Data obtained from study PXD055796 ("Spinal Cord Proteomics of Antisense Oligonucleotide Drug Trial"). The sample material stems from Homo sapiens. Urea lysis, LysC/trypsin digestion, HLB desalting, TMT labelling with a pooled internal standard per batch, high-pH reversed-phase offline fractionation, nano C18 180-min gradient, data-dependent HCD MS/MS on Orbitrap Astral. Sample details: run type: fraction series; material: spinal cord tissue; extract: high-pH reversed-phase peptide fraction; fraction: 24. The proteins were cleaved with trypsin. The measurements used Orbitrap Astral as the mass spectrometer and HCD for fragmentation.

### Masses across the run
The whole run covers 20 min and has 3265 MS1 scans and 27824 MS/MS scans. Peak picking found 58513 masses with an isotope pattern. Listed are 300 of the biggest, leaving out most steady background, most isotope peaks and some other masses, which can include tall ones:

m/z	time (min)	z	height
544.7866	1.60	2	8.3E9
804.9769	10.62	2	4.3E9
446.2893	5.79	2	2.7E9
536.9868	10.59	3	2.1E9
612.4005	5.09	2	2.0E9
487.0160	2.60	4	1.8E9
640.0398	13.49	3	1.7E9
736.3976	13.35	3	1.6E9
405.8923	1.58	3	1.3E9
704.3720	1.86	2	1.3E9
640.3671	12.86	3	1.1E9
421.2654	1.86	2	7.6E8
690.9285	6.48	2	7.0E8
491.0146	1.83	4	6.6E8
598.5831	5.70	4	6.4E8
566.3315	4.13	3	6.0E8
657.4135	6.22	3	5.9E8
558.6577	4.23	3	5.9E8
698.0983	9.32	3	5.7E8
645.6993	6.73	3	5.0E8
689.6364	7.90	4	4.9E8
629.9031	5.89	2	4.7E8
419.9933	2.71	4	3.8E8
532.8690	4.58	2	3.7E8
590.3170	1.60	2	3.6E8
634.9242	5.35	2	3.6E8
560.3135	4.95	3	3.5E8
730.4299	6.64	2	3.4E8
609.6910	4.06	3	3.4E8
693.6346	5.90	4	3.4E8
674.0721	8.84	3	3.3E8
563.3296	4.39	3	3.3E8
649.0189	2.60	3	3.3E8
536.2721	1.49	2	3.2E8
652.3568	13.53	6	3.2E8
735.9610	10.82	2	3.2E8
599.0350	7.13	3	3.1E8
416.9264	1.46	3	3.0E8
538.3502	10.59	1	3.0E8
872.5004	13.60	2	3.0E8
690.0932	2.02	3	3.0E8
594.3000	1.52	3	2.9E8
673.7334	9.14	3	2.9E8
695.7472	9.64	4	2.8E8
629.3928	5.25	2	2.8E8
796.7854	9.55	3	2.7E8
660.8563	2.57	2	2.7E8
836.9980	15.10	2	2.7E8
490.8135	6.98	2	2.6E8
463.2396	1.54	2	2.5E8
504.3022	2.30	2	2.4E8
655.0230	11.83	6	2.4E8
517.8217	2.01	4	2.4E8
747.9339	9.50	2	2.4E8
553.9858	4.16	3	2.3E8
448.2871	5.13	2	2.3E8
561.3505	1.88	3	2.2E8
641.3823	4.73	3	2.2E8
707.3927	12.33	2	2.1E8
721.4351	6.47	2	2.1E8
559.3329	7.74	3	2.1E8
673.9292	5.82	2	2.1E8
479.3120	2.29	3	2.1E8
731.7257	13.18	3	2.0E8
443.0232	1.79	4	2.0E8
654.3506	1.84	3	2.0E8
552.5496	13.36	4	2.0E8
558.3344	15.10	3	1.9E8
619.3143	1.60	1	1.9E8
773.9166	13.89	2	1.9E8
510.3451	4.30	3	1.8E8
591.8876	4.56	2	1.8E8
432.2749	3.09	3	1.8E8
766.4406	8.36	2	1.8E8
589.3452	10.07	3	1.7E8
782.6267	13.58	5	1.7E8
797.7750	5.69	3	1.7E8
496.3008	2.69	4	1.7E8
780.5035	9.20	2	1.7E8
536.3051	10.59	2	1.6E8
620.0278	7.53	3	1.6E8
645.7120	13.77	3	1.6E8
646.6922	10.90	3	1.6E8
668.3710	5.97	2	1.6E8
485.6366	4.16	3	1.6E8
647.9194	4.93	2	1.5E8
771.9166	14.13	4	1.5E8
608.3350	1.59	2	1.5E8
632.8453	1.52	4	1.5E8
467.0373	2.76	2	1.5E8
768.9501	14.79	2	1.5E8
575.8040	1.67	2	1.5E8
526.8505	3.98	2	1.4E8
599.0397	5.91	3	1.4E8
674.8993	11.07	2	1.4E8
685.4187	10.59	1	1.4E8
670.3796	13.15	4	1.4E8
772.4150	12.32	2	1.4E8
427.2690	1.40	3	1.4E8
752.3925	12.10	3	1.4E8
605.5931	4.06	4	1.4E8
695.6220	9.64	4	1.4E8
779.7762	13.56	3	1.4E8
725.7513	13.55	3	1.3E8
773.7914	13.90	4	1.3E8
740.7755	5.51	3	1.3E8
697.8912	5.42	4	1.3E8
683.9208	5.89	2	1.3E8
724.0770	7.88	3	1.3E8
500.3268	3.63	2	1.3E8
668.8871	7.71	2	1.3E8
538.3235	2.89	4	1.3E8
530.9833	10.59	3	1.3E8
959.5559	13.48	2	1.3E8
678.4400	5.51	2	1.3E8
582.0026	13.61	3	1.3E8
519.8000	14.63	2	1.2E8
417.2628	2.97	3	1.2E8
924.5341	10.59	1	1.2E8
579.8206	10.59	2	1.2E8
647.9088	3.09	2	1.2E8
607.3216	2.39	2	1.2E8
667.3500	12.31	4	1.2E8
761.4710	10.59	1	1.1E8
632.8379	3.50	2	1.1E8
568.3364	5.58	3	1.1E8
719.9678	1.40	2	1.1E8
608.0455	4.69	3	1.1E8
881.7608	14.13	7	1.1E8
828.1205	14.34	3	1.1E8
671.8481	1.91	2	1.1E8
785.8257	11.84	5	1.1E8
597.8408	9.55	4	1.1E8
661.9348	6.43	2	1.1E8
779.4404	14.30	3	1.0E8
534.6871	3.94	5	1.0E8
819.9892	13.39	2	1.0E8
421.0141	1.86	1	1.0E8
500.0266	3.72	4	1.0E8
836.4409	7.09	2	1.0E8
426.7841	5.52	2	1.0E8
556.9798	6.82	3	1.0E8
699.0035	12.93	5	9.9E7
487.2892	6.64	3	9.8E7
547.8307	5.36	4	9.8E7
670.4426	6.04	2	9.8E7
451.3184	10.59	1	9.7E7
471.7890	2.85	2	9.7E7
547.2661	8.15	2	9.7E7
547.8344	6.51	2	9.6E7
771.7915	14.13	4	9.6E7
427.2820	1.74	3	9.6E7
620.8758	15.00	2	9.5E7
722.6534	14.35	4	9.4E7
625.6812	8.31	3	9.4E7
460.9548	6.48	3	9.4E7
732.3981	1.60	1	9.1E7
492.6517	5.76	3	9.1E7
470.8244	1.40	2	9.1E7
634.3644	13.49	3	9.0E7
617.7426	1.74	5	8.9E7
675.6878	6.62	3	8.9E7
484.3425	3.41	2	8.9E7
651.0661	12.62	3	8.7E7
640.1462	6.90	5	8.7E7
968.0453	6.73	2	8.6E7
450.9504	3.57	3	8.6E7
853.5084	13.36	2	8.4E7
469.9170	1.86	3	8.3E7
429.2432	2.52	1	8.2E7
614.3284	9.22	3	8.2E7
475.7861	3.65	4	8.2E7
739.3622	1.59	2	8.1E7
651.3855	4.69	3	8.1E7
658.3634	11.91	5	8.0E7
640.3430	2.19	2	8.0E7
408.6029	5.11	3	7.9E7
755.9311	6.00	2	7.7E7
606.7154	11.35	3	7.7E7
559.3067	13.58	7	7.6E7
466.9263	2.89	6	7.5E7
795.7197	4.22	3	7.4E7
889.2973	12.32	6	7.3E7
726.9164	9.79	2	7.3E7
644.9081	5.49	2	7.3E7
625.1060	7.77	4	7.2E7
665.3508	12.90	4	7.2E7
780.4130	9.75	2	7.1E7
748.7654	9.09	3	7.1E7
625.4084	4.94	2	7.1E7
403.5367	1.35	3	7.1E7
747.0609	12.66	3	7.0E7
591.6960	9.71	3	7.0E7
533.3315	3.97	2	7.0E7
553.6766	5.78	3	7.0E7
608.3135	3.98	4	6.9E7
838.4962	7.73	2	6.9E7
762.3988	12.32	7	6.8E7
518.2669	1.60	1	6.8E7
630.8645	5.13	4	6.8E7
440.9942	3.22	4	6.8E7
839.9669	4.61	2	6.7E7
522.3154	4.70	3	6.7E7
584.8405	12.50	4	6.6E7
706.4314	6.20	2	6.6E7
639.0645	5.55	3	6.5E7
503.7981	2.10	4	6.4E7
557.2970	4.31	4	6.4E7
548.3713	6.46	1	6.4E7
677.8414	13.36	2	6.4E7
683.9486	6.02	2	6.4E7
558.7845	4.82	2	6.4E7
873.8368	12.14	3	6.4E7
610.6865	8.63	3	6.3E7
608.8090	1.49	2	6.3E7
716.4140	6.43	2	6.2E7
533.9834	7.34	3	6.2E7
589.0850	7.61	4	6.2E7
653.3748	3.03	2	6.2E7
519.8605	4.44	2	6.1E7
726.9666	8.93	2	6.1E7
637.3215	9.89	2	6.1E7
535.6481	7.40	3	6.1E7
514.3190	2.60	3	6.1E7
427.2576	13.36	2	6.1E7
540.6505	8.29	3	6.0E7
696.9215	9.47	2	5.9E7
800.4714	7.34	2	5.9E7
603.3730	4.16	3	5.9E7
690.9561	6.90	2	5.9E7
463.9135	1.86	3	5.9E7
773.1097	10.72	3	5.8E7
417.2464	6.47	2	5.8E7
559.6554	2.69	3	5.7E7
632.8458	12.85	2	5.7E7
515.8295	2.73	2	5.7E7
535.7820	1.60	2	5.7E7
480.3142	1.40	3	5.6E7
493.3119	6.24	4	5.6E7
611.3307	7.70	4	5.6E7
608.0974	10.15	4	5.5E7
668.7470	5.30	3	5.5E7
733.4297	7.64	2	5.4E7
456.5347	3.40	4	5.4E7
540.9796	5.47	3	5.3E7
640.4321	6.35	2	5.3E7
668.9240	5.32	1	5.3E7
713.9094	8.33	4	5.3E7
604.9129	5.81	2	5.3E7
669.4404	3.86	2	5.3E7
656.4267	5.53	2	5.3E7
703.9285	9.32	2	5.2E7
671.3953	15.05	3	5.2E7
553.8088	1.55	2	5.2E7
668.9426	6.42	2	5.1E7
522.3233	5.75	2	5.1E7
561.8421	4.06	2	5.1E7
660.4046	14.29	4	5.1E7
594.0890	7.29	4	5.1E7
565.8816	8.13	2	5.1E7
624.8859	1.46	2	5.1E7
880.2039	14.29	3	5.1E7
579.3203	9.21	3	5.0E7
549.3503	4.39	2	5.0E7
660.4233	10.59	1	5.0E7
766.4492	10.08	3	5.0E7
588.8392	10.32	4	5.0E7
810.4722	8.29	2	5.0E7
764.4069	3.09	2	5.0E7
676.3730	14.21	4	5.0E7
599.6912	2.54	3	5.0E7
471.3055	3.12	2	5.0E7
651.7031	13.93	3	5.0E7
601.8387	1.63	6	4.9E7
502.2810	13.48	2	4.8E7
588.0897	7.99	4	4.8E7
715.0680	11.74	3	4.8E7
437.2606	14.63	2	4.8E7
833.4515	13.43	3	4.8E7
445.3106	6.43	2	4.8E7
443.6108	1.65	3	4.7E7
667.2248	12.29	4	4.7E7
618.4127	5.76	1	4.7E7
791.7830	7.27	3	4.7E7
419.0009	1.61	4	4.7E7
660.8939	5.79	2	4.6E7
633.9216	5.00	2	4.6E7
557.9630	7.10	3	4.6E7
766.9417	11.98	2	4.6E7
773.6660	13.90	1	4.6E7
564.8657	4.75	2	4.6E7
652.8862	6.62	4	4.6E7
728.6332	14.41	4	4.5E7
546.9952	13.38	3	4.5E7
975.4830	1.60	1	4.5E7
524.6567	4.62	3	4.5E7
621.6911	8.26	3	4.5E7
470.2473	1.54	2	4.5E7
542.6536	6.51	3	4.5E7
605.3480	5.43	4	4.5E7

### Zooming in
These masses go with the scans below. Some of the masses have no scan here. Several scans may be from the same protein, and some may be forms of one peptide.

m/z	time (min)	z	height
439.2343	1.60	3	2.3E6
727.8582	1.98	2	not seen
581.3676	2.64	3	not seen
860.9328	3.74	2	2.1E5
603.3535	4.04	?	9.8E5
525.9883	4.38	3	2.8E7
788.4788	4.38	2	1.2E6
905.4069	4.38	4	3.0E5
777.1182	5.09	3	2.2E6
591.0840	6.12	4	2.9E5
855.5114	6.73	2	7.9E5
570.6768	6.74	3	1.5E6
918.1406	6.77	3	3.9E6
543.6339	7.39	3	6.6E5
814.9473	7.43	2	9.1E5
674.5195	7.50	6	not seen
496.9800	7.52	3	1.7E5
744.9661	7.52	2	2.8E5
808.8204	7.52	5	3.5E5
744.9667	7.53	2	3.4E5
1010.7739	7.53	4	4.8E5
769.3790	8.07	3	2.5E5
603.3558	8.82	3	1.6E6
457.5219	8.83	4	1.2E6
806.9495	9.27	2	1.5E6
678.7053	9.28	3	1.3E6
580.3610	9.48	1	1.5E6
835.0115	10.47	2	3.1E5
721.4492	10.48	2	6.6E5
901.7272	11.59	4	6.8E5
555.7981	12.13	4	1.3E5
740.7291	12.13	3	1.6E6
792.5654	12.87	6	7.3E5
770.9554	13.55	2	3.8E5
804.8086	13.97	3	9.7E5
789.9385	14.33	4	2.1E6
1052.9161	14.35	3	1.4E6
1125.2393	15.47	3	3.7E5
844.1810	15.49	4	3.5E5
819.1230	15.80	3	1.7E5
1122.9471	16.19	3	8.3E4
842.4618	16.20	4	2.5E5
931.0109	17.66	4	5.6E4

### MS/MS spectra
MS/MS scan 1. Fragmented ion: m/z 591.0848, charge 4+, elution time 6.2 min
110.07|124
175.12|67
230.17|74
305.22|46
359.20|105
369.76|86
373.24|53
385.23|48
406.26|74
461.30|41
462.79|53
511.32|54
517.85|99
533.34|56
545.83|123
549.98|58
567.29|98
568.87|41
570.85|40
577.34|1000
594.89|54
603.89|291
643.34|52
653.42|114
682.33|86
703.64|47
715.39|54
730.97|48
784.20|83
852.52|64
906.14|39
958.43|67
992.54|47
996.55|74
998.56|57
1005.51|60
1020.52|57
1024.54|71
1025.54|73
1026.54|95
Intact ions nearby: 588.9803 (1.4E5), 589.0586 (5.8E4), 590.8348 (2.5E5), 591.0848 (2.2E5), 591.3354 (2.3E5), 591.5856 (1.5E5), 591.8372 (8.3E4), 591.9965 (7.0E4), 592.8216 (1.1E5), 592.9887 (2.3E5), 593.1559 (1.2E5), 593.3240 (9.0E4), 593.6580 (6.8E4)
Peak annotations: y1 = 175.12 | y3 = 359.20 | y5 = 567.29 | y6 = 682.33 | b3^2 = 461.30 | b4^2 = 517.85 | b6^2 = 603.89 | b7^2 = 653.42 | b6-18^2 = 594.89 | imm H = 110.07
Top hit: (+304.21)-K(+304.21)PSITAVVGSMDAHPSR 0.99
From: Protein argonaute-1 (AGO1, Q9UL18)

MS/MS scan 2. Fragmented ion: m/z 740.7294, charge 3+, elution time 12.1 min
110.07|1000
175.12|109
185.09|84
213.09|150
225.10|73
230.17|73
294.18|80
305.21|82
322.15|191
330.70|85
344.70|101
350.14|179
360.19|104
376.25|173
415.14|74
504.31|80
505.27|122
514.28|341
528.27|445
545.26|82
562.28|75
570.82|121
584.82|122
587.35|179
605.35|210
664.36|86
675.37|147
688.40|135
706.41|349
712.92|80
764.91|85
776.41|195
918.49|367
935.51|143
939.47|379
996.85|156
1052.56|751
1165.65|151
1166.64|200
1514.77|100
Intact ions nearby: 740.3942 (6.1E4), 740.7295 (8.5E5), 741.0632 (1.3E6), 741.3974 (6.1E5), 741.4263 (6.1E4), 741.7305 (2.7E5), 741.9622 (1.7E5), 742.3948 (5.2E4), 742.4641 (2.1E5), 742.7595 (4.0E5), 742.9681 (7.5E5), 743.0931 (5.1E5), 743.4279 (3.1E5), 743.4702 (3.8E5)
Peak annotations: y1 = 175.12 | y3^2 = 225.10 | y4 = 562.28 | y5 = 675.37 | y6 = 776.41 | y7 = 939.47 | y8 = 1052.56 | y9 = 1165.65 | y12 = 1514.77 | b1 = 376.25 | b2 = 504.31 | b3 = 605.35 | b4 = 706.41 | b6 = 918.49 | b7^2 = 528.27 | b8^2 = 584.82 | y4-17 = 545.26 | b3-18 = 587.35 | b4-18 = 688.40 | b11-17^2 = 764.91 | internal PD-28 = 185.09 | internal PD = 213.09 | internal PDH = 350.14 | imm H = 110.07 | cleaved tag = 305.21
Top hit: (+304.21)-AQTTPDHILYTLLNC(+57.02)R 0.99
From: Disco-interacting protein 2 homolog C (DIP2C, Q9Y2E4)

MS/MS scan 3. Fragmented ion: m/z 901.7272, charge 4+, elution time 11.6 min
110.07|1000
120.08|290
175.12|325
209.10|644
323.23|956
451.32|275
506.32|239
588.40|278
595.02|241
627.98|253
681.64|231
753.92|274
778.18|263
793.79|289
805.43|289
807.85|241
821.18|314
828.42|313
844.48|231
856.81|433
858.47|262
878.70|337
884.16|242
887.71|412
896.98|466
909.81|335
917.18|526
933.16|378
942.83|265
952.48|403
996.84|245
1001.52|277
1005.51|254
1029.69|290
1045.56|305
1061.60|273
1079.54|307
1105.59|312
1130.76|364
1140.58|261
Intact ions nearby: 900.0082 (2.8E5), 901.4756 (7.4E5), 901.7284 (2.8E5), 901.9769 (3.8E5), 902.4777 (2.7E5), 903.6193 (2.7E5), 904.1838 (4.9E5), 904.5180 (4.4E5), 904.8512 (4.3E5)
Peak annotations: -
Top hit: no reliable match

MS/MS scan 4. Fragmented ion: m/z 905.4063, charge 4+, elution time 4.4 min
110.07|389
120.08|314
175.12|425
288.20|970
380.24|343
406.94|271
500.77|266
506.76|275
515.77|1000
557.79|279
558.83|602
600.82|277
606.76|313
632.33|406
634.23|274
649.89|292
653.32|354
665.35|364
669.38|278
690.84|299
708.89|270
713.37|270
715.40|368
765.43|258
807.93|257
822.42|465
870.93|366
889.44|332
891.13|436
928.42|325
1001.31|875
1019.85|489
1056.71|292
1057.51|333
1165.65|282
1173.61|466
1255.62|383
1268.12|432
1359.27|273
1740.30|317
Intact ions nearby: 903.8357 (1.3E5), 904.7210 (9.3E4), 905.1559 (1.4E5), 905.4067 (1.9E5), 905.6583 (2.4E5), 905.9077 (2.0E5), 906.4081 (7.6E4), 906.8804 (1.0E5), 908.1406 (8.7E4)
Peak annotations: -
Top hit: none found

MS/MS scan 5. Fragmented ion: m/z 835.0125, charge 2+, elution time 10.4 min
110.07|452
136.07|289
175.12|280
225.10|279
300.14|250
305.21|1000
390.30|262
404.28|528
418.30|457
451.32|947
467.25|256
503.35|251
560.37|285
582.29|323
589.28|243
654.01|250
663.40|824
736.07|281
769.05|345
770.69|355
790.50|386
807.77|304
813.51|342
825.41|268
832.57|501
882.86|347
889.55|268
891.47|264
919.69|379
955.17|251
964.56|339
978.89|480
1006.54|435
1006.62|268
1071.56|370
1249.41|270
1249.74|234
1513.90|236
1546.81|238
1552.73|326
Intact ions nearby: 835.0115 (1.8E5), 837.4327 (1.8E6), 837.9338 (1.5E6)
Peak annotations: y1 = 451.32 | y3 = 663.40 | b1 = 404.28 | b2 = 503.35 | b3 = 560.37 | b7 = 1006.62 | b6-18 = 889.55 | cleaved tag = 305.21
Top hit: (+304.21)-VVGVFTVPDK(+304.21) 0.98
From: Mitochondrial 10-formyltetrahydrofolate dehydrogenase (ALDH1L2, Q3SY69) (or a close relative)

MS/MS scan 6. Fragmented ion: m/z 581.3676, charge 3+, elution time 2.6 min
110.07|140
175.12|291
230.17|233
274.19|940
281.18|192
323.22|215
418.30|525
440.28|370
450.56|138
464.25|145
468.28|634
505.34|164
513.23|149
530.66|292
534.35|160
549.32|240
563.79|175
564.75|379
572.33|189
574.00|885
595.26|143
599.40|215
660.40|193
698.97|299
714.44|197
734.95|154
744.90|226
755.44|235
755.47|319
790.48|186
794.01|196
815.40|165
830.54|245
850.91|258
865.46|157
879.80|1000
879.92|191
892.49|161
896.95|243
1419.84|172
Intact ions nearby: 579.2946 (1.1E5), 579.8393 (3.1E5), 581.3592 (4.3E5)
Peak annotations: y1 = 175.12 | y2 = 274.19 | y7 = 755.44 | y8 = 892.49 | b1 = 418.30 | b5^2 = 599.40 | b8^2 = 734.95 | b4-17^2 = 534.35 | imm H = 110.07
Top hit: (+304.21)-IK(+304.21)HPIVGDVR 0.99
From: 5-phosphohydroxy-L-lysine phospho-lyase (PHYKPL, Q8IUZ5)

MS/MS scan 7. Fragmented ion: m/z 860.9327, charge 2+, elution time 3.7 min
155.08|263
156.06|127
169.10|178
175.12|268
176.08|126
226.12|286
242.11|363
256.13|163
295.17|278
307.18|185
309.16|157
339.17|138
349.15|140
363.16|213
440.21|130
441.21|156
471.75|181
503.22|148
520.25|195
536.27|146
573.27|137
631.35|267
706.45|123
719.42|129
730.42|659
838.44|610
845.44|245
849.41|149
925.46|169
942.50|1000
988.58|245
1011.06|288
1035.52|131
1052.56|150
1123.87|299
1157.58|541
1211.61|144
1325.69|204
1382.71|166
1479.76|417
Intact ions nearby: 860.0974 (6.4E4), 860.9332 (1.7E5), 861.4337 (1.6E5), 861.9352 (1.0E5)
Peak annotations: y1 = 175.12 | y5 = 631.35 | y6 = 730.42 | y7 = 845.44 | y8 = 942.50 | y8^2 = 471.75 | y10 = 1157.58 | y12 = 1325.69 | y13 = 1382.71 | y14 = 1479.76 | b2 = 242.11 | b3 = 339.17 | y8-17 = 925.46 | y9-18 = 1052.56 | y11-17 = 1211.61 | internal PG = 155.08 | internal PA = 169.10 | internal QP = 226.12 | internal PAS = 256.13 | internal QPDV = 440.21
Top hit: (+42.01)-AQPGPASQPDVSLQQR 0.99
From: Rab GTPase-binding effector protein 1 (RABEP1, Q15276)

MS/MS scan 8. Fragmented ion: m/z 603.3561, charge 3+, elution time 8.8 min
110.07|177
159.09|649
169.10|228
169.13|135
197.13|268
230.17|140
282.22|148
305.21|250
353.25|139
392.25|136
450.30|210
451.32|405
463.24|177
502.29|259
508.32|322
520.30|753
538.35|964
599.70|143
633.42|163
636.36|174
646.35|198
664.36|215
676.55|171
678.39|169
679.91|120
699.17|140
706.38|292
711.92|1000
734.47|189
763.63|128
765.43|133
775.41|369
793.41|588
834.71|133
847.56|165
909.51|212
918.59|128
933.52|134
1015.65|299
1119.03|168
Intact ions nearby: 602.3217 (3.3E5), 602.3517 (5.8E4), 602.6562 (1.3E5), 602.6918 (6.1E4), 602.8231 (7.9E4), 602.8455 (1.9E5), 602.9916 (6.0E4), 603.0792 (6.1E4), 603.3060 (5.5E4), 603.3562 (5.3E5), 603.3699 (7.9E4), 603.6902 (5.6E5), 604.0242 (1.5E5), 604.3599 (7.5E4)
Peak annotations: y1 = 451.32 | y2 = 538.35 | y4 = 734.47 | y5 = 847.56 | y6 = 918.59 | y7 = 1015.65 | y7^2 = 508.32 | b1 = 392.25 | b2 = 520.30 | b3 = 706.38 | b4 = 793.41 | y3-18 = 633.42 | y9-17^2 = 636.36 | b2-18 = 502.29 | b4-18 = 775.41 | a3 = 678.39 | a4 = 765.43 | internal PA = 169.10 | internal LT(-18.01)-28 = 169.13 | internal LT(-18.01) = 197.13 | imm W = 159.09 | cleaved tag = 305.21
Top hit: (+304.21)-SQWSPALT(-18.01)ISK(+304.21) 0.55
From: Ubiquitin-conjugating enzyme E2 D2 (UBE2D2, P62837) (or a close relative), if the peptide is right

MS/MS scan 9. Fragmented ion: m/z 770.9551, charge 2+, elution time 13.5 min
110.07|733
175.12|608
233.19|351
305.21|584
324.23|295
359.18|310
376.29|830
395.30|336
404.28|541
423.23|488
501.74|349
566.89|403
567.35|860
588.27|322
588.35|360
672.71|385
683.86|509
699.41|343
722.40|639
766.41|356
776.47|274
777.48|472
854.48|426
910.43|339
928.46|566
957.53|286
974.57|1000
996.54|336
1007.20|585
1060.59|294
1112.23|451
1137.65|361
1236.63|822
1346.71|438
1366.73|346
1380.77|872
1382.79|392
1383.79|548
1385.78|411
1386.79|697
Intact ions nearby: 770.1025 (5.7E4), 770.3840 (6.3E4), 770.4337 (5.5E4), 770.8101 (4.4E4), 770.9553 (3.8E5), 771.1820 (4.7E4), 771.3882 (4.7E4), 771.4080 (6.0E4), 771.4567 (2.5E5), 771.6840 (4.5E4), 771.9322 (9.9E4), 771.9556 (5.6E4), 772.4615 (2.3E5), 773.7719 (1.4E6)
Peak annotations: y1 = 175.12 | y3 = 423.23 | y8 = 974.57 | y9 = 1137.65 | b1 = 404.28 | b2 = 567.35 | b4 = 777.48 | y8-17 = 957.53 | a1 = 376.29 | internal PIL = 324.23 | internal PILVEF = 699.41 | cleaved tag = 305.21
Top hit: (+304.21)-VYPILVEFTR 0.99
From: Hypoxia up-regulated protein 1 (HYOU1, Q9Y4L1)

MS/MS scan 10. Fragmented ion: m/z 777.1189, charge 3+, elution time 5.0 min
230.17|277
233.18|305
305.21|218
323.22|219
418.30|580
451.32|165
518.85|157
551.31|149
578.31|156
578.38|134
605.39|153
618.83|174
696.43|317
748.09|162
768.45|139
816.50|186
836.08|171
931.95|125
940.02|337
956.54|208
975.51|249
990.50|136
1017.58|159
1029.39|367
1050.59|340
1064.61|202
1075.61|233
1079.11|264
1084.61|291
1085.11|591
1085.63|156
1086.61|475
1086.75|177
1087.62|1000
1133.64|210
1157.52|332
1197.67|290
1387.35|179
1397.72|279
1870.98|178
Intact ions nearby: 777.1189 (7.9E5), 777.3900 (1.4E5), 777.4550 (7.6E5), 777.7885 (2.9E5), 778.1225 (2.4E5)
Peak annotations: y1 = 451.32 | y11^2 = 618.83 | y17^2 = 956.54 | b1 = 418.30 | b11^2 = 696.43 | b13^2 = 768.45 | b17^2 = 940.02 | cleaved tag = 305.21
Top hit: (+304.21)-LPSR(+28.03)PPLPGSGGSQSGAK(+304.21) 0.35
From: Protein phosphatase methylesterase 1 (PPME1, Q9Y570), if the peptide is right

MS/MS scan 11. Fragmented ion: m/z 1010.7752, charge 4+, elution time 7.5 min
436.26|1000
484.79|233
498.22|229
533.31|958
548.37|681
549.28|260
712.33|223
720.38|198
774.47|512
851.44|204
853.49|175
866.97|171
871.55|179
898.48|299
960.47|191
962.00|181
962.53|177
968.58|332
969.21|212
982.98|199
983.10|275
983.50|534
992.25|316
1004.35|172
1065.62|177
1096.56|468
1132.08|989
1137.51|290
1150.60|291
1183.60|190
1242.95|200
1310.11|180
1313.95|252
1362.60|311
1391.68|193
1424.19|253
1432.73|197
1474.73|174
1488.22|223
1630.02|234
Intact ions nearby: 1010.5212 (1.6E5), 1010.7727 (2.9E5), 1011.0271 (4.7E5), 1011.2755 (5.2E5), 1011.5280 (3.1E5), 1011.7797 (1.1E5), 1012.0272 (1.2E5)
Peak annotations: y2 = 548.37 | y4 = 774.47 | y5^2 = 436.26 | y6 = 968.58 | y6^2 = 484.79 | y7 = 1065.62 | y7^2 = 533.31 | b2 = 549.28 | b6 = 960.47 | b14^2 = 1096.56 | b15^2 = 1132.08 | b21^2 = 1424.19 | b22^2 = 1488.22 | internal PVEDG = 498.22
Top hit: (+304.21)-DEPGEQVELK(+304.21)EEAEAPVEDGSQPPPPEPK(+304.21) 0.90
From: Hypoxia up-regulated protein 1 (HYOU1, Q9Y4L1)

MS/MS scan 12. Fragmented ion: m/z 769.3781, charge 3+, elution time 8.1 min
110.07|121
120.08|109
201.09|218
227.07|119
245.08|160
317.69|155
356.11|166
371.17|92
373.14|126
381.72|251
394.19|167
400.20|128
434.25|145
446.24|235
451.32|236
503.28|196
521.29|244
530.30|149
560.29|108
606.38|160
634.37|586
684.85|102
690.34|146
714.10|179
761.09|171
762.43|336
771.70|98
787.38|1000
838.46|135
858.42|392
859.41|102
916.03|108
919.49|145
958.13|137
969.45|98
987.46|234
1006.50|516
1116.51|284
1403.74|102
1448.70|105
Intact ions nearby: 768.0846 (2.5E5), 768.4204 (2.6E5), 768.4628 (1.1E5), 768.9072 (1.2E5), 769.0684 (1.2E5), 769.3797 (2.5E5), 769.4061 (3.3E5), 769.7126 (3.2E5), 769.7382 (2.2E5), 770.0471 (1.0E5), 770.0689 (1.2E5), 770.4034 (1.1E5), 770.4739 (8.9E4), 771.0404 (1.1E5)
Peak annotations: y5 = 530.30 | y6 = 690.34 | y7 = 787.38 | y7^2 = 394.19 | y8 = 858.42 | y9 = 987.46 | y10 = 1116.51 | b1 = 434.25 | b2 = 521.29 | b3 = 634.37 | b4 = 762.43 | b6 = 1006.50 | b10 = 1448.70 | y4-17 = 400.20 | y9-18 = 969.45 | b2-18 = 503.28 | a3 = 606.38 | internal AE = 201.09 | internal ED-18 = 227.07 | internal ED = 245.08 | internal PC(+57.02)L = 371.17 | internal QED = 373.14
Top hit: (+304.21)-ESIQEDLAEEAPC(+57.02)LQGGR 0.99
From: Phosphatidylinositol 3,4,5-trisphosphate 5-phosphatase 2 (INPPL1, O15357)

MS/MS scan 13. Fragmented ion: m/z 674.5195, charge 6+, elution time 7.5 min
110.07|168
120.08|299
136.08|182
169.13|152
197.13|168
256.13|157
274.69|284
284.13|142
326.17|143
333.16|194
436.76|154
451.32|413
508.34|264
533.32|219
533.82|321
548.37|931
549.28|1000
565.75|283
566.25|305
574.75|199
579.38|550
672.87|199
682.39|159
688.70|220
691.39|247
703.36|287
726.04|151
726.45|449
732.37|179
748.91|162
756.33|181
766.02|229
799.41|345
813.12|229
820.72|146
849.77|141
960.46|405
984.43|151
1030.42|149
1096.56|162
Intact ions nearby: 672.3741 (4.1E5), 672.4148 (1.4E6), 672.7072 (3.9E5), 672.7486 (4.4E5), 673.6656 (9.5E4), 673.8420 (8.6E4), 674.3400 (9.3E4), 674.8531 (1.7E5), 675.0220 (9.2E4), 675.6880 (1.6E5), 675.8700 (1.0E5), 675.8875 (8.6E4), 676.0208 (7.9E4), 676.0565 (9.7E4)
Peak annotations: y1 = 451.32 | y2 = 548.37 | y2^2 = 274.69 | y7^2 = 533.32 | b2 = 549.28 | b4 = 703.36 | b6 = 960.46 | b14^2 = 1096.56 | internal EPG = 284.13 | internal PVE = 326.17 | internal K(+304.21)EE = 691.39
Top hit: (+304.21)-DEPGEQVELK(+304.21)EEAEAPVEDGSQPPPPEPK(+304.21) with an M+2 precursor 0.90
From: Hypoxia up-regulated protein 1 (HYOU1, Q9Y4L1)

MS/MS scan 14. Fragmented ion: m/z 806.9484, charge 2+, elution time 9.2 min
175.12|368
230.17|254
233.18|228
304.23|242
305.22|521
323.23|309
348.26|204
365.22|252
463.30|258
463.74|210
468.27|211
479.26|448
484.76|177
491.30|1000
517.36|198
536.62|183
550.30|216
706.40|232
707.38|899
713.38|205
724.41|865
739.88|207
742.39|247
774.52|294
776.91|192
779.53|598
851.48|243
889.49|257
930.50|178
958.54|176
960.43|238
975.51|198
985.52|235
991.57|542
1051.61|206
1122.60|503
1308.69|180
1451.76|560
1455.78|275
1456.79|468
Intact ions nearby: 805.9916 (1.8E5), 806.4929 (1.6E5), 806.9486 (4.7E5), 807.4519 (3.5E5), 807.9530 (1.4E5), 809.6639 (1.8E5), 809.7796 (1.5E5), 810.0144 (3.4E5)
Peak annotations: y1 = 175.12 | y7 = 724.41 | y10 = 991.57 | y11 = 1122.60 | b1 = 491.30 | b5 = 889.49 | y7-17 = 707.38 | a1 = 463.30 | internal GPIP = 365.22 | internal PPAVN = 479.26 | internal PPAVNA = 550.30 | cleaved tag = 305.22
Top hit: (+304.21)-WMGPIPPAVNAR 0.90
From: Glutathione S-transferase kappa 1 (GSTK1, Q9Y2Q3)

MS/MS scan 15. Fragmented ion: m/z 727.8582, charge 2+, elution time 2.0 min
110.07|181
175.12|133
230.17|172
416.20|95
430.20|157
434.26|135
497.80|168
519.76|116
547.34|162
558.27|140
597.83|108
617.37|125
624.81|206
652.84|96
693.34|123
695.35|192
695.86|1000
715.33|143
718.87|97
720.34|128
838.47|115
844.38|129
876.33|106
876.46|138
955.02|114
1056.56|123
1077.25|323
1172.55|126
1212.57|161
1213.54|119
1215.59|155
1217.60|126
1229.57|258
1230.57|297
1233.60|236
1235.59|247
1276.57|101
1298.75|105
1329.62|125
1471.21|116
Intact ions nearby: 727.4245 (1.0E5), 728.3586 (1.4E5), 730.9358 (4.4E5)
Peak annotations: y1 = 175.12 | b1 = 434.26 | b2 = 547.34 | b5 = 876.46 | y8-64 = 844.38 | p-64^2 = 695.86
Top hit: (+304.21)-ELEEAM(+15.99)AGER 0.90
From: Lamin-B2 (LMNB2, Q03252)

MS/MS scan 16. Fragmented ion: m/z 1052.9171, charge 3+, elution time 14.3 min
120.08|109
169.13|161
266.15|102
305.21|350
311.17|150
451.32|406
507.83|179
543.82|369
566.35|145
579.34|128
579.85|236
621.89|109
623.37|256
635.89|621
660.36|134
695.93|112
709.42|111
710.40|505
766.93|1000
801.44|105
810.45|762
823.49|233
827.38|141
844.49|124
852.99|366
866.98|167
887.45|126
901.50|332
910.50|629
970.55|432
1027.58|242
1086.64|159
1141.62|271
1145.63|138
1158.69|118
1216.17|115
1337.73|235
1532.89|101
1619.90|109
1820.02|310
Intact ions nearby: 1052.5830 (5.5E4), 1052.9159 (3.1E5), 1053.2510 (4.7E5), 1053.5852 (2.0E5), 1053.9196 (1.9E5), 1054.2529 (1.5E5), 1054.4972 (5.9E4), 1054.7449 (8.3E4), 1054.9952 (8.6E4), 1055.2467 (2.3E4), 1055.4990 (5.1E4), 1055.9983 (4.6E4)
Peak annotations: y1 = 451.32 | y2 = 566.35 | y3 = 623.37 | y4 = 710.40 | y5 = 823.49 | y6 = 970.55 | y7 = 1027.58 | y8 = 1141.62 | y10 = 1337.73 | b4 = 1086.64 | b4^2 = 543.82 | b5^2 = 579.34 | b6^2 = 635.89 | b7^2 = 709.42 | b8 = 1532.89 | b8^2 = 766.93 | b9 = 1619.90 | b9^2 = 810.45 | b10^2 = 866.98 | b11 = 1820.02 | b11^2 = 910.50 | y10-18^2 = 660.36 | b9-18^2 = 801.44 | b11-18^2 = 901.50 | internal PVN = 311.17 | imm F = 120.08 | cleaved tag = 305.21
Top hit: (+304.21)-AK(+304.21)YDAIFDSLSPVNGFLSGDK(+304.21) 0.99
From: Epidermal growth factor receptor substrate 15 (EPS15, P42566)

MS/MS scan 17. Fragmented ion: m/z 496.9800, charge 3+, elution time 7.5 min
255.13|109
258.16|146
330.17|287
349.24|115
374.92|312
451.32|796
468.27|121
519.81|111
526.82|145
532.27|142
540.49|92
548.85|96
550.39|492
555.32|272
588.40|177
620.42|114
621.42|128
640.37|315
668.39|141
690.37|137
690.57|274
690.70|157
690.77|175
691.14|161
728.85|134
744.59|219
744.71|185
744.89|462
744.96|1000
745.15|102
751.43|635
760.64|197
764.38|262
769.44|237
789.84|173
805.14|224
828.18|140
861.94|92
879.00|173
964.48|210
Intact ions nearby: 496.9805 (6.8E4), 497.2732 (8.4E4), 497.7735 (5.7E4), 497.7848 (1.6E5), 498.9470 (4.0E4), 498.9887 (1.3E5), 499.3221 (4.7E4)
Peak annotations: y1 = 451.32 | y2 = 550.39 | y3 = 621.42 | b1 = 468.27 | b2 = 555.32 | b3 = 668.39 | b4 = 769.44 | b4-18 = 751.43 | p^2 = 744.96
Top hit: (+304.21)-YSLTVAVK(+304.21) 0.99
From: Tyrosine-protein kinase ABL1 (ABL1, P00519) (or a close relative)

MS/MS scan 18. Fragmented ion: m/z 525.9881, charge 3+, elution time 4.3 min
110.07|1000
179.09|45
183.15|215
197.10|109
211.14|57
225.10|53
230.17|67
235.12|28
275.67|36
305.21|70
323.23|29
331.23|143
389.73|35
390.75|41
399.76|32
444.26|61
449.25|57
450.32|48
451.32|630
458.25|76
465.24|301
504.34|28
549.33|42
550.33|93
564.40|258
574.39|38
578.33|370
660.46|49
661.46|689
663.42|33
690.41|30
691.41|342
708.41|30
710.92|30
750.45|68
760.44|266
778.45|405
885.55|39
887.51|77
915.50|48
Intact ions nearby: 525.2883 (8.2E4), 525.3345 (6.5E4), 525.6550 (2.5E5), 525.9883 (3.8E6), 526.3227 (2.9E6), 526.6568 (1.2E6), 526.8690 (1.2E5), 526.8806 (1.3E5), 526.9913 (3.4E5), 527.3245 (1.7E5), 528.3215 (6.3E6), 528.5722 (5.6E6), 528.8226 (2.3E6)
Peak annotations: y1 = 451.32 | y2 = 564.40 | y3 = 661.46 | y3^2 = 331.23 | y4^2 = 399.76 | y5 = 885.55 | b1 = 465.24 | b2 = 578.33 | b3 = 691.41 | b4 = 778.45 | b5 = 915.50 | b5^2 = 458.25 | b4-18 = 760.44 | b5-18^2 = 449.25 | a2 = 550.33 | a3 = 663.42 | a4 = 750.45 | a5 = 887.51 | internal PI-28 = 183.15 | internal SH-28 = 197.10 | internal PI = 211.14 | internal SH = 225.10 | internal HP = 235.12 | imm H = 110.07 | cleaved tag = 305.21
Top hit: (+304.21)-C(+57.02)ILSHPIK(+304.21) 0.99
From: Rab GDP dissociation inhibitor alpha (GDI1, P31150) (or a close relative)

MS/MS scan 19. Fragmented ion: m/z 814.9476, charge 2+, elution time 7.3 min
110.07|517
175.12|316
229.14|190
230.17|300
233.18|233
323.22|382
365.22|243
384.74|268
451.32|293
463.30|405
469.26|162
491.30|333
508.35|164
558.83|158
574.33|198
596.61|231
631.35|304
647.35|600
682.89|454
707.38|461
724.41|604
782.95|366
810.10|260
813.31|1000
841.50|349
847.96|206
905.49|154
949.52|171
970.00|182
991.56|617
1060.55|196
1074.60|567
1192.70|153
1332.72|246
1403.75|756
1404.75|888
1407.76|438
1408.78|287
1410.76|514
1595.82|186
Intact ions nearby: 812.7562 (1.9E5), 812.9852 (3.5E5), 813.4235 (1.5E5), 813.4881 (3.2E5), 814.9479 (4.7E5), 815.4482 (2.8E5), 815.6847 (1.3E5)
Compared with scan 14, this peptide measures about 16.00 Da heavier. The peaks in common include that scan's b1, y1, y7 and y10. Moved by the same mass: that scan's b5 to 905.49.
Peak annotations: y1 = 175.12 | y7 = 724.41 | y10 = 991.56 | b1 = 491.30 | b5 = 905.49 | y7-17 = 707.38 | y11-64 = 1074.60 | b2-64 = 574.33 | b3-64 = 631.35 | a1 = 463.30 | p-64^2 = 782.95 | internal GPIP = 365.22
Top hit: (+304.21)-WM(+15.99)GPIPPAVNAR 0.90
From: Glutathione S-transferase kappa 1 (GSTK1, Q9Y2Q3)

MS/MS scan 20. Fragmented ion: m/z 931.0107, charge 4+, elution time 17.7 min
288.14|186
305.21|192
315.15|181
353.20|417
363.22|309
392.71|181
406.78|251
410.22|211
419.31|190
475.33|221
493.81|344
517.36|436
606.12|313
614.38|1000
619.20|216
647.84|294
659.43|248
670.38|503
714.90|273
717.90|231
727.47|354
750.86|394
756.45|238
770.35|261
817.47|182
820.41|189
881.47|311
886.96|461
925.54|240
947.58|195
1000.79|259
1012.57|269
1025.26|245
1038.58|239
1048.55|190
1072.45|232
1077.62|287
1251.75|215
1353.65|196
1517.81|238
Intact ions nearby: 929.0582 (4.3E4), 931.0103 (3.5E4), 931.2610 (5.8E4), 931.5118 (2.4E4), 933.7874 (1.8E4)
Peak annotations: y2 = 614.38 | y3 = 727.47 | b2 = 517.36 | b7 = 1077.62 | cleaved tag = 305.21
Top hit: (+304.21)-VLLSIC(+57.02)SLLC(+57.02)DPN(+0.98)PDDPLVPEIARIYK(+304.21) with an M+1 precursor 0.35
From: Ubiquitin-conjugating enzyme E2 D2 (UBE2D2, P62837) (or a close relative), if the peptide is right

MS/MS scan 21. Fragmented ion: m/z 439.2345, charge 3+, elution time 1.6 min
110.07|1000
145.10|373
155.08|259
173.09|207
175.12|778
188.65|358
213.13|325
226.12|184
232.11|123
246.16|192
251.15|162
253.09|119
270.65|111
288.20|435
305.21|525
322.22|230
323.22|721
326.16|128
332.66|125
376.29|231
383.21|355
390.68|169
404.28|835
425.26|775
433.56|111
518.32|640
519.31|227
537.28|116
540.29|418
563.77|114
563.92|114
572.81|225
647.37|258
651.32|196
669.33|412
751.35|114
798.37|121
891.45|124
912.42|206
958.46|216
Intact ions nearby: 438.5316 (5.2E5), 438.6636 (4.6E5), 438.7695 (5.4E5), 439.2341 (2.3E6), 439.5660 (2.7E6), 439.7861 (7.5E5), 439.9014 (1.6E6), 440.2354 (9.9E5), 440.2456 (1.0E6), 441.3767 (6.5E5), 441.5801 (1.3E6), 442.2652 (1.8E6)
Peak annotations: y1 = 175.12 | y2 = 288.20 | y3 = 425.26 | y3^2 = 213.13 | y4 = 540.29 | y4^2 = 270.65 | y5 = 669.33 | y6 = 798.37 | y7 = 912.42 | b1 = 404.28 | b2 = 518.32 | b3 = 647.37 | b5 = 891.45 | y5-18 = 651.32 | y5-18^2 = 326.16 | y6-18^2 = 390.68 | a1 = 376.29 | p-17^3 = 433.56 | internal DH = 253.09 | imm H = 110.07 | cleaved tag = 305.21
Top hit: (+304.21)-VNEEDHLR 0.99
From: Creatine kinase B-type (CKB, P12277) (or a close relative)

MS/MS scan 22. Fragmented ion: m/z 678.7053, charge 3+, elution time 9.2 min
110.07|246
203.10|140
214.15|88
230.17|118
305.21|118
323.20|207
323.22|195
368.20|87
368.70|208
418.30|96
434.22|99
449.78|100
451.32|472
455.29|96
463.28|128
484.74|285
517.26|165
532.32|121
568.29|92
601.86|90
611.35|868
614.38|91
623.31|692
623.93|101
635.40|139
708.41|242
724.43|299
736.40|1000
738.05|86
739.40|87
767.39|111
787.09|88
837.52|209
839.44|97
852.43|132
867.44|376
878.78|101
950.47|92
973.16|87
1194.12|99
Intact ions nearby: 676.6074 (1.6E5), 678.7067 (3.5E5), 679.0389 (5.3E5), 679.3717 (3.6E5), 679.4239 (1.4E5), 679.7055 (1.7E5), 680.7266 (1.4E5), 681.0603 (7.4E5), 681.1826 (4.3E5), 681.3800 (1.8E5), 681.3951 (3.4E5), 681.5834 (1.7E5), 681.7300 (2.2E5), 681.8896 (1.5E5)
Peak annotations: y1 = 451.32 | y2 = 611.35 | y3 = 724.43 | y4 = 837.52 | b2 = 463.28 | b3 = 623.31 | b4 = 736.40 | b5 = 867.44 | b6-18 = 950.47 | a5 = 839.44 | internal TT = 203.10 | cleaved tag = 305.21
Top hit: (+304.21)-SAC(+57.02)LMTTQLIC(+57.02)K(+304.21) 0.99
From: Disco-interacting protein 2 homolog C (DIP2C, Q9Y2E4)

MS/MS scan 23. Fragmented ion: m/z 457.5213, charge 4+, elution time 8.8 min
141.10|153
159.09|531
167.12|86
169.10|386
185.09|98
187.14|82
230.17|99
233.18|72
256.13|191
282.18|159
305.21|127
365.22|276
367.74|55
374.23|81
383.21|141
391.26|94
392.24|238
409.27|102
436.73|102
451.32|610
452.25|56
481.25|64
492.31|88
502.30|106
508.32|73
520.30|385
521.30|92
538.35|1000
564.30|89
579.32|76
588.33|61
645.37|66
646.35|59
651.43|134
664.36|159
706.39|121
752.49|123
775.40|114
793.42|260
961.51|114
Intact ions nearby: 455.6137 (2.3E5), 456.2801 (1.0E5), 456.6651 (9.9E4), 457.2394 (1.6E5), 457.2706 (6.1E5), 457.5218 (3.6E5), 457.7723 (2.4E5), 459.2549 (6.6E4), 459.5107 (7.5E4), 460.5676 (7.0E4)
Peak annotations: y1 = 451.32 | y2 = 538.35 | y3 = 651.43 | y4 = 752.49 | b1 = 392.24 | b2 = 520.30 | b3 = 706.39 | b4 = 793.42 | b6 = 961.51 | y4-18^2 = 367.74 | y7-18^2 = 508.32 | y9-17^2 = 645.37 | b2-18 = 502.30 | b4-18 = 775.40 | a2 = 492.31 | internal PA-28 = 141.10 | internal PA = 169.10 | internal SP = 185.09 | internal SPA = 256.13 | internal PAL = 282.18 | imm W = 159.09 | cleaved tag = 305.21
Top hit: (+304.21)-SQWSPALTISK(+304.21) with an M+1 precursor 0.99
From: Ubiquitin-conjugating enzyme E2 D2 (UBE2D2, P62837) (or a close relative)

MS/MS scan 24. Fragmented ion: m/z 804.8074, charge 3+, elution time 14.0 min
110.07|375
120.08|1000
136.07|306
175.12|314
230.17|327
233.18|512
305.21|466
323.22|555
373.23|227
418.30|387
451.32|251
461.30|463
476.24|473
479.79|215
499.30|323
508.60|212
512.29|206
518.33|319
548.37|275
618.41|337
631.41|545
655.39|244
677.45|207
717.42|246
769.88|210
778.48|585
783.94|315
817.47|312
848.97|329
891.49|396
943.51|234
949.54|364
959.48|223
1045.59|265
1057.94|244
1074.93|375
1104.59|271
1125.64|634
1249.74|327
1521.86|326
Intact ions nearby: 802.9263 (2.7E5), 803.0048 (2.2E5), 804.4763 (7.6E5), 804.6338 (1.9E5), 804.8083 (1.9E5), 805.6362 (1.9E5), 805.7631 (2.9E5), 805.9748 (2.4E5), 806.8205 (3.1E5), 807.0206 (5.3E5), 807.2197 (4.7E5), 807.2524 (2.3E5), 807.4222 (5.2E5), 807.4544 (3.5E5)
Peak annotations: y1 = 175.12 | y4 = 476.24 | y6^2 = 512.29 | y8 = 1249.74 | y12^2 = 817.47 | b2 = 461.30 | b3 = 518.33 | b4 = 631.41 | b5 = 778.48 | imm F = 120.08 | cleaved tag = 305.21
Top hit: (+304.21)-GVGLFIGVDLIK(+304.21)DEATR with an M+1 precursor 0.99
From: 5-phosphohydroxy-L-lysine phospho-lyase (PHYKPL, Q8IUZ5)

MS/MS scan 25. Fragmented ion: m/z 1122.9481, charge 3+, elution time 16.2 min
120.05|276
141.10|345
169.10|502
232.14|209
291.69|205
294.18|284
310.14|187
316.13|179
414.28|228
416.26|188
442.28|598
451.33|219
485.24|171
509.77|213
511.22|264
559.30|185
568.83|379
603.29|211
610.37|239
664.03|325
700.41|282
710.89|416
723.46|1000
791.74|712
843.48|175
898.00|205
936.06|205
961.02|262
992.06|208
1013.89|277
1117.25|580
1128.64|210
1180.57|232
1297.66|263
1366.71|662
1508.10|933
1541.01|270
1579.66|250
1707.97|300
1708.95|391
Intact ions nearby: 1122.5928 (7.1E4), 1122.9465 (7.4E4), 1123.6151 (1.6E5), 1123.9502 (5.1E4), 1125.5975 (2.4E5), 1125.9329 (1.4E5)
Peak annotations: y2 = 232.14 | y4 = 416.26 | y7 = 700.41 | y16 = 1707.97 | b1 = 442.28 | b3 = 610.37 | b4 = 723.46 | b10 = 1366.71 | y19-18^2 = 992.06 | a1 = 414.28 | p-17^3 = 1117.25 | internal PPV = 294.18 | internal DPP = 310.14 | internal PAM(+15.99) = 316.13
Top hit: (+304.21)-HPALPAM(+15.99)VNDPPVPALLWAQEVGQVLAGR 0.90
From: Isoform 3 of Seipin (BSCL2, Q96G97-4)

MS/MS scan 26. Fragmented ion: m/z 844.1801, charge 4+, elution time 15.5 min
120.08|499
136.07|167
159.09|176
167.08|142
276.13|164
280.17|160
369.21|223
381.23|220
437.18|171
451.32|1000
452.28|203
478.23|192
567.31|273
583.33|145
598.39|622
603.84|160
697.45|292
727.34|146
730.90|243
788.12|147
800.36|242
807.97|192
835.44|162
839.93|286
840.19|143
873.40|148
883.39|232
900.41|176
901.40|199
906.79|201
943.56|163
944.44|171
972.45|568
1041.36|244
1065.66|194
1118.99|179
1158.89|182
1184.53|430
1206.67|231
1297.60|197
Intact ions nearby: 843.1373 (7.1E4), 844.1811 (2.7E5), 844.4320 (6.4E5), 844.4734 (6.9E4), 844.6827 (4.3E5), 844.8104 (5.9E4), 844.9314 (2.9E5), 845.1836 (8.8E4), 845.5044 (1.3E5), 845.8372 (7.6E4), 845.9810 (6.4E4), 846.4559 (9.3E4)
Peak annotations: y1 = 451.32 | y2 = 598.39 | y3 = 697.45 | y7 = 1065.66 | b1 = 452.28 | b2 = 567.31 | b3 = 727.34 | b5 = 901.40 | b6 = 972.45 | b8 = 1184.53 | b9 = 1297.60 | b5-18 = 883.39 | a5 = 873.40 | p-17^4 = 839.93 | internal FQ = 276.13 | internal PSLA = 369.21 | internal SNLY = 478.23 | imm F = 120.08 | imm Y = 136.07 | p-17^4 isotope = 840.19
Top hit: (+304.21)-FDC(+57.02)SSAPDIC(+57.02)SNLYVFQPSLAVFK(+304.21) 0.90
From: DnaJ homolog subfamily C member 10 (DNAJC10, Q8IXB1)

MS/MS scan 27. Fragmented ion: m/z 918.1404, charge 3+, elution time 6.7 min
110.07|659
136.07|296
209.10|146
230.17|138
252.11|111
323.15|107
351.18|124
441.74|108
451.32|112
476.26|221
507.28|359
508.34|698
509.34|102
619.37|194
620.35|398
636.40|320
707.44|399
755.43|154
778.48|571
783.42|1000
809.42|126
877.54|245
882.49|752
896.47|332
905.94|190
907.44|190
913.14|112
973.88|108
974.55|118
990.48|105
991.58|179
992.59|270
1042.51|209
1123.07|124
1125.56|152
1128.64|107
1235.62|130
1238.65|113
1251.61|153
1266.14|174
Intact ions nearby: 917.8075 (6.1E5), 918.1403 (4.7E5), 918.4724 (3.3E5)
Peak annotations: y1 = 451.32 | y2 = 508.34 | y3 = 636.40 | y4 = 707.44 | y5 = 778.48 | y6 = 877.54 | y7 = 991.58 | y8 = 1128.64 | y17^2 = 1123.07 | b2 = 507.28 | b3 = 620.35 | b4 = 783.42 | b5 = 882.49 | b6 = 1042.51 | y3-17 = 619.37 | y7-17 = 974.55 | a4 = 755.43 | p-64^3 = 896.47 | internal AH = 209.10 | internal HN = 252.11 | imm H = 110.07 | imm Y = 136.07 | y7 isotope = 992.59
Top hit: (+304.21)-SDIYVC(+57.02)M(+15.99)ISYAHNVAAQGK(+304.21) with an M+1 precursor 0.99
From: Rab GDP dissociation inhibitor alpha (GDI1, P31150)

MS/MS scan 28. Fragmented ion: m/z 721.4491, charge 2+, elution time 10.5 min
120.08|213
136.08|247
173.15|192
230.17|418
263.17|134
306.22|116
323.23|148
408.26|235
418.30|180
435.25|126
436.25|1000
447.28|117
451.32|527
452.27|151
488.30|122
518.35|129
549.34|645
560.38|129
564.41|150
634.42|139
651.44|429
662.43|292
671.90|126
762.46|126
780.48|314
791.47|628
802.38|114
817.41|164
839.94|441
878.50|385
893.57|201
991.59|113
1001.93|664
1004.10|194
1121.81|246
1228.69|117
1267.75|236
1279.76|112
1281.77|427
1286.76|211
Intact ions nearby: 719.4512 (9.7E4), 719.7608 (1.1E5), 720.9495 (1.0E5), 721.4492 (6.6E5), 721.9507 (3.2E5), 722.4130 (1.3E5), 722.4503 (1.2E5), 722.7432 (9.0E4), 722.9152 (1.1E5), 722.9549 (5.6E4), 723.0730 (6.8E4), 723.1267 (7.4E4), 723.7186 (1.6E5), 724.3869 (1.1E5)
Peak annotations: y1 = 451.32 | y2 = 564.41 | y3 = 651.44 | y4 = 780.48 | y5 = 893.57 | y5^2 = 447.28 | b1 = 436.25 | b2 = 549.34 | b3 = 662.43 | b4 = 791.47 | b5 = 878.50 | b6 = 991.59 | y4-18 = 762.46 | a1 = 408.26 | a3 = 634.42
Top hit: (+304.21)-MLLESLK(+304.21) 0.99
From: F-box only protein 30 (FBXO30, Q8TB52)

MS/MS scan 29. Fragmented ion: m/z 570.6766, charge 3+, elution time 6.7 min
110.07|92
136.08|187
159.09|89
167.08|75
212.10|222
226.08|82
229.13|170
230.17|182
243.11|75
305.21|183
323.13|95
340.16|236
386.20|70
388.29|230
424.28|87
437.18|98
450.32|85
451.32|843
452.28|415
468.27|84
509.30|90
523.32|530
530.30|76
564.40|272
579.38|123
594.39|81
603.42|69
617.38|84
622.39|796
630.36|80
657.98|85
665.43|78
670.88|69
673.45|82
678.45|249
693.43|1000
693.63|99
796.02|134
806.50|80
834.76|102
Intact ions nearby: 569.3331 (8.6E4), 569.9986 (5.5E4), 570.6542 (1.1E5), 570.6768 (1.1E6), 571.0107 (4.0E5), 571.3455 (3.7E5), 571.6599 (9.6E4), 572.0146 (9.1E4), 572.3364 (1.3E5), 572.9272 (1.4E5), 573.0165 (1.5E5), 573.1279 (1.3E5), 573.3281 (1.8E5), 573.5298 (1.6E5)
Peak annotations: y1 = 451.32 | y2 = 564.40 | y3 = 678.45 | y4 = 806.50 | y6^2 = 509.30 | b1 = 452.28 | b2 = 523.32 | b3 = 622.39 | b4 = 693.43 | a1 = 424.28 | a3 = 594.39 | a4 = 665.43 | internal PN = 212.10 | internal NQ = 243.11 | internal PNQ = 340.16 | cleaved tag = 305.21
Top hit: (+304.21)-FAVAPNQNLK(+304.21) 0.99
From: Collagen alpha-2(VI) chain (COL6A2, P12110)

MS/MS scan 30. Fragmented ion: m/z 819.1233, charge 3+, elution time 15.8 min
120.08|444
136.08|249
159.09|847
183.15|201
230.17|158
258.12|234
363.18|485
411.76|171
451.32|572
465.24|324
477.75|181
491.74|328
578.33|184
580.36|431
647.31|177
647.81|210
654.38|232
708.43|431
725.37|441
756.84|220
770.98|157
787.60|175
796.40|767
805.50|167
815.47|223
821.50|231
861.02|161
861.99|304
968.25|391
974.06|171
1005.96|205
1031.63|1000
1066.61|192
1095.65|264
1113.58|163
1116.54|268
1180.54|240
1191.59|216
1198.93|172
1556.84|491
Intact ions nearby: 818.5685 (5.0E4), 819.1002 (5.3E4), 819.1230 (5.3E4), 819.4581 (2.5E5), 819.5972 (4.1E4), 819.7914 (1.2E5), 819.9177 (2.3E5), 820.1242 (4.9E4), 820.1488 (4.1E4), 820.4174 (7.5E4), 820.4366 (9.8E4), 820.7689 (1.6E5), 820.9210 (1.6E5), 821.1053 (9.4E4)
Peak annotations: y1 = 451.32 | y2 = 580.36 | y3 = 708.43 | y4 = 821.50 | y6 = 1031.63 | b1 = 465.24 | b2 = 578.33 | b3 = 725.37 | b4 = 796.40 | b7-18 = 1180.54 | internal AW = 258.12 | imm W = 159.09
Top hit: (+304.21)-C(+57.02)LM(+15.99)AWESIIPLLQEK(+304.21) 0.99
From: Sorting nexin-30 (SNX30, Q5VWJ9)

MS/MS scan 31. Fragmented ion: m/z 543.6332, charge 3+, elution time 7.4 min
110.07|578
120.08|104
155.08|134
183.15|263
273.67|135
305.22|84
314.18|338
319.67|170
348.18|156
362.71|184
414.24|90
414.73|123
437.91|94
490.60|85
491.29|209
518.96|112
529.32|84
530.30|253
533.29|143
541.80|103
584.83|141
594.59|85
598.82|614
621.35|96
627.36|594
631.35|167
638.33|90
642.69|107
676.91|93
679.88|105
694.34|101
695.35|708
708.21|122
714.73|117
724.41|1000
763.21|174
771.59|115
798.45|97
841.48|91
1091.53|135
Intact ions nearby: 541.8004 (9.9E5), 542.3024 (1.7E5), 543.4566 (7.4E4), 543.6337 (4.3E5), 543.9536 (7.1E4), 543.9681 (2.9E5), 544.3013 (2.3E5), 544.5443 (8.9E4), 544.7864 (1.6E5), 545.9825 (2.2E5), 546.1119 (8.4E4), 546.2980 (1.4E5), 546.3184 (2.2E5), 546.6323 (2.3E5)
Peak annotations: y5 = 530.30 | y6 = 627.36 | y6^2 = 314.18 | y7 = 724.41 | y7^2 = 362.71 | b1 = 491.29 | b2 = 638.33 | b3 = 695.35 | b3-64 = 631.35 | b5-64 = 841.48 | internal GP = 155.08
Top hit: (+304.21)-WM(+15.99)GPIPPAVNAR 0.99
From: Glutathione S-transferase kappa 1 (GSTK1, Q9Y2Q3)

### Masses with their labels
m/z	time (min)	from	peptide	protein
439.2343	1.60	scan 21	(+304.21)-VNEEDHLR	CKB (or a close relative)
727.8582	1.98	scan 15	(+304.21)-ELEEAM(+15.99)AGER	LMNB2
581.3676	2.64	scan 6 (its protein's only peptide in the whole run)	(+304.21)-IK(+304.21)HPIVGDVR	PHYKPL (rests on one peptide)
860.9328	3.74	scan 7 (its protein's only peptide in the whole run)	(+42.01)-AQPGPASQPDVSLQQR	RABEP1 (rests on one peptide)
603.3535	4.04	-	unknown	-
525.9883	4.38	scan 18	(+304.21)-C(+57.02)ILSHPIK(+304.21)	GDI1 (or a close relative)
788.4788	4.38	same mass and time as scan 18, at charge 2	(+304.21)-C(+57.02)ILSHPIK(+304.21)	GDI1 (or a close relative)
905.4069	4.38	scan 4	unknown	-
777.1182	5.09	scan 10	(+304.21)-LPSR(+28.03)PPLPGSGGSQSGAK(+304.21) (only a guess)	PPME1, if the peptide is right
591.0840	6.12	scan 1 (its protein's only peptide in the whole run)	(+304.21)-K(+304.21)PSITAVVGSMDAHPSR	AGO1 (rests on one peptide)
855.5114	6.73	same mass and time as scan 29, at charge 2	(+304.21)-FAVAPNQNLK(+304.21)	COL6A2
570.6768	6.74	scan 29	(+304.21)-FAVAPNQNLK(+304.21)	COL6A2
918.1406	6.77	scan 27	(+304.21)-SDIYVC(+57.02)M(+15.99)ISYAHNVAAQGK(+304.21) with an M+1 precursor	GDI1
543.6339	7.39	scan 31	(+304.21)-WM(+15.99)GPIPPAVNAR	GSTK1
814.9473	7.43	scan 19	(+304.21)-WM(+15.99)GPIPPAVNAR	GSTK1
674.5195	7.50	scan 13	(+304.21)-DEPGEQVELK(+304.21)EEAEAPVEDGSQPPPPEPK(+304.21) with an M+2 precursor	HYOU1
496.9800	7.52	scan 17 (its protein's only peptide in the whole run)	(+304.21)-YSLTVAVK(+304.21)	ABL1 (or a close relative) (rests on one peptide)
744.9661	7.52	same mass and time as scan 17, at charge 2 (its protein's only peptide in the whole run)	(+304.21)-YSLTVAVK(+304.21)	ABL1 (or a close relative) (rests on one peptide)
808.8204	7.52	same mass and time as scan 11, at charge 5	(+304.21)-DEPGEQVELK(+304.21)EEAEAPVEDGSQPPPPEPK(+304.21)	HYOU1
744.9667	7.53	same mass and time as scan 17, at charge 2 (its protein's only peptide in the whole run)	(+304.21)-YSLTVAVK(+304.21)	ABL1 (or a close relative) (rests on one peptide)
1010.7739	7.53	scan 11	(+304.21)-DEPGEQVELK(+304.21)EEAEAPVEDGSQPPPPEPK(+304.21)	HYOU1
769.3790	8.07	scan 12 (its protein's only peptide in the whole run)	(+304.21)-ESIQEDLAEEAPC(+57.02)LQGGR	INPPL1 (rests on one peptide)
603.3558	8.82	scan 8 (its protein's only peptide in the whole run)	(+304.21)-SQWSPALT(-18.01)ISK(+304.21) (uncertain)	UBE2D2 (or a close relative), if the peptide is right (rests on one peptide)
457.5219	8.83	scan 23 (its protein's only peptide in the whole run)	(+304.21)-SQWSPALTISK(+304.21) with an M+1 precursor	UBE2D2 (or a close relative) (rests on one peptide)
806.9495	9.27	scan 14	(+304.21)-WMGPIPPAVNAR	GSTK1
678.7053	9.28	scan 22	(+304.21)-SAC(+57.02)LMTTQLIC(+57.02)K(+304.21)	DIP2C
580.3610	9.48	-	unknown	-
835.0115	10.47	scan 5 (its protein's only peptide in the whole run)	(+304.21)-VVGVFTVPDK(+304.21)	ALDH1L2 (or a close relative) (rests on one peptide)
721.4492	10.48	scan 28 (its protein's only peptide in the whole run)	(+304.21)-MLLESLK(+304.21)	FBXO30 (rests on one peptide)
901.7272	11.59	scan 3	unknown	-
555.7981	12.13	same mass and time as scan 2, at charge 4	(+304.21)-AQTTPDHILYTLLNC(+57.02)R	DIP2C
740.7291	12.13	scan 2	(+304.21)-AQTTPDHILYTLLNC(+57.02)R	DIP2C
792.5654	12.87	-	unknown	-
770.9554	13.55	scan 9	(+304.21)-VYPILVEFTR	HYOU1
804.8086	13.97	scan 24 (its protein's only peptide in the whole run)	(+304.21)-GVGLFIGVDLIK(+304.21)DEATR with an M+1 precursor	PHYKPL (rests on one peptide)
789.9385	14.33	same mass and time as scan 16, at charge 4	(+304.21)-AK(+304.21)YDAIFDSLSPVNGFLSGDK(+304.21)	EPS15
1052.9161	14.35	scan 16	(+304.21)-AK(+304.21)YDAIFDSLSPVNGFLSGDK(+304.21)	EPS15
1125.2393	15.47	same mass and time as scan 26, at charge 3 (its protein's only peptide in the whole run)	(+304.21)-FDC(+57.02)SSAPDIC(+57.02)SNLYVFQPSLAVFK(+304.21)	DNAJC10 (rests on one peptide)
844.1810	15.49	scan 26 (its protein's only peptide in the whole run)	(+304.21)-FDC(+57.02)SSAPDIC(+57.02)SNLYVFQPSLAVFK(+304.21)	DNAJC10 (rests on one peptide)
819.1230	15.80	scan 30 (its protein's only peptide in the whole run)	(+304.21)-C(+57.02)LM(+15.99)AWESIIPLLQEK(+304.21)	SNX30 (rests on one peptide)
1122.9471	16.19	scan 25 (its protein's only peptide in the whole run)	(+304.21)-HPALPAM(+15.99)VNDPPVPALLWAQEVGQVLAGR	BSCL2 (rests on one peptide)
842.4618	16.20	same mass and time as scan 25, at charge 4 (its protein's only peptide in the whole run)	(+304.21)-HPALPAM(+15.99)VNDPPVPALLWAQEVGQVLAGR	BSCL2 (rests on one peptide)
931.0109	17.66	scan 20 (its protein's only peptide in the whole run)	(+304.21)-VLLSIC(+57.02)SLLC(+57.02)DPN(+0.98)PDDPLVPEIARIYK(+304.21) with an M+1 precursor (only a guess)	UBE2D2 (or a close relative), if the peptide is right (rests on one peptide)

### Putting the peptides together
- Scans 2 and 22: 2 peptides of Disco-interacting protein 2 homolog C (DIP2C, Q9Y2E4). These scans cover residues 980-995 and 1081-1092 of its 1556 residues.
- Scans 6 and 24: 2 peptides of 5-phosphohydroxy-L-lysine phospho-lyase (PHYKPL, Q8IUZ5). These scans cover residues 352-378 of its 450 residues.
- Scans 9, 11 and 13: 2 peptides of Hypoxia up-regulated protein 1 (HYOU1, Q9Y4L1). These scans cover residues 442-451 and 614-642 of its 999 residues.
- Scans 18 and 27: 2 peptides of Rab GDP dissociation inhibitor alpha (GDI1, P31150). These scans cover residues 302-309 and 330-348 of its 447 residues. 1 of the peptides could also come from a close relative.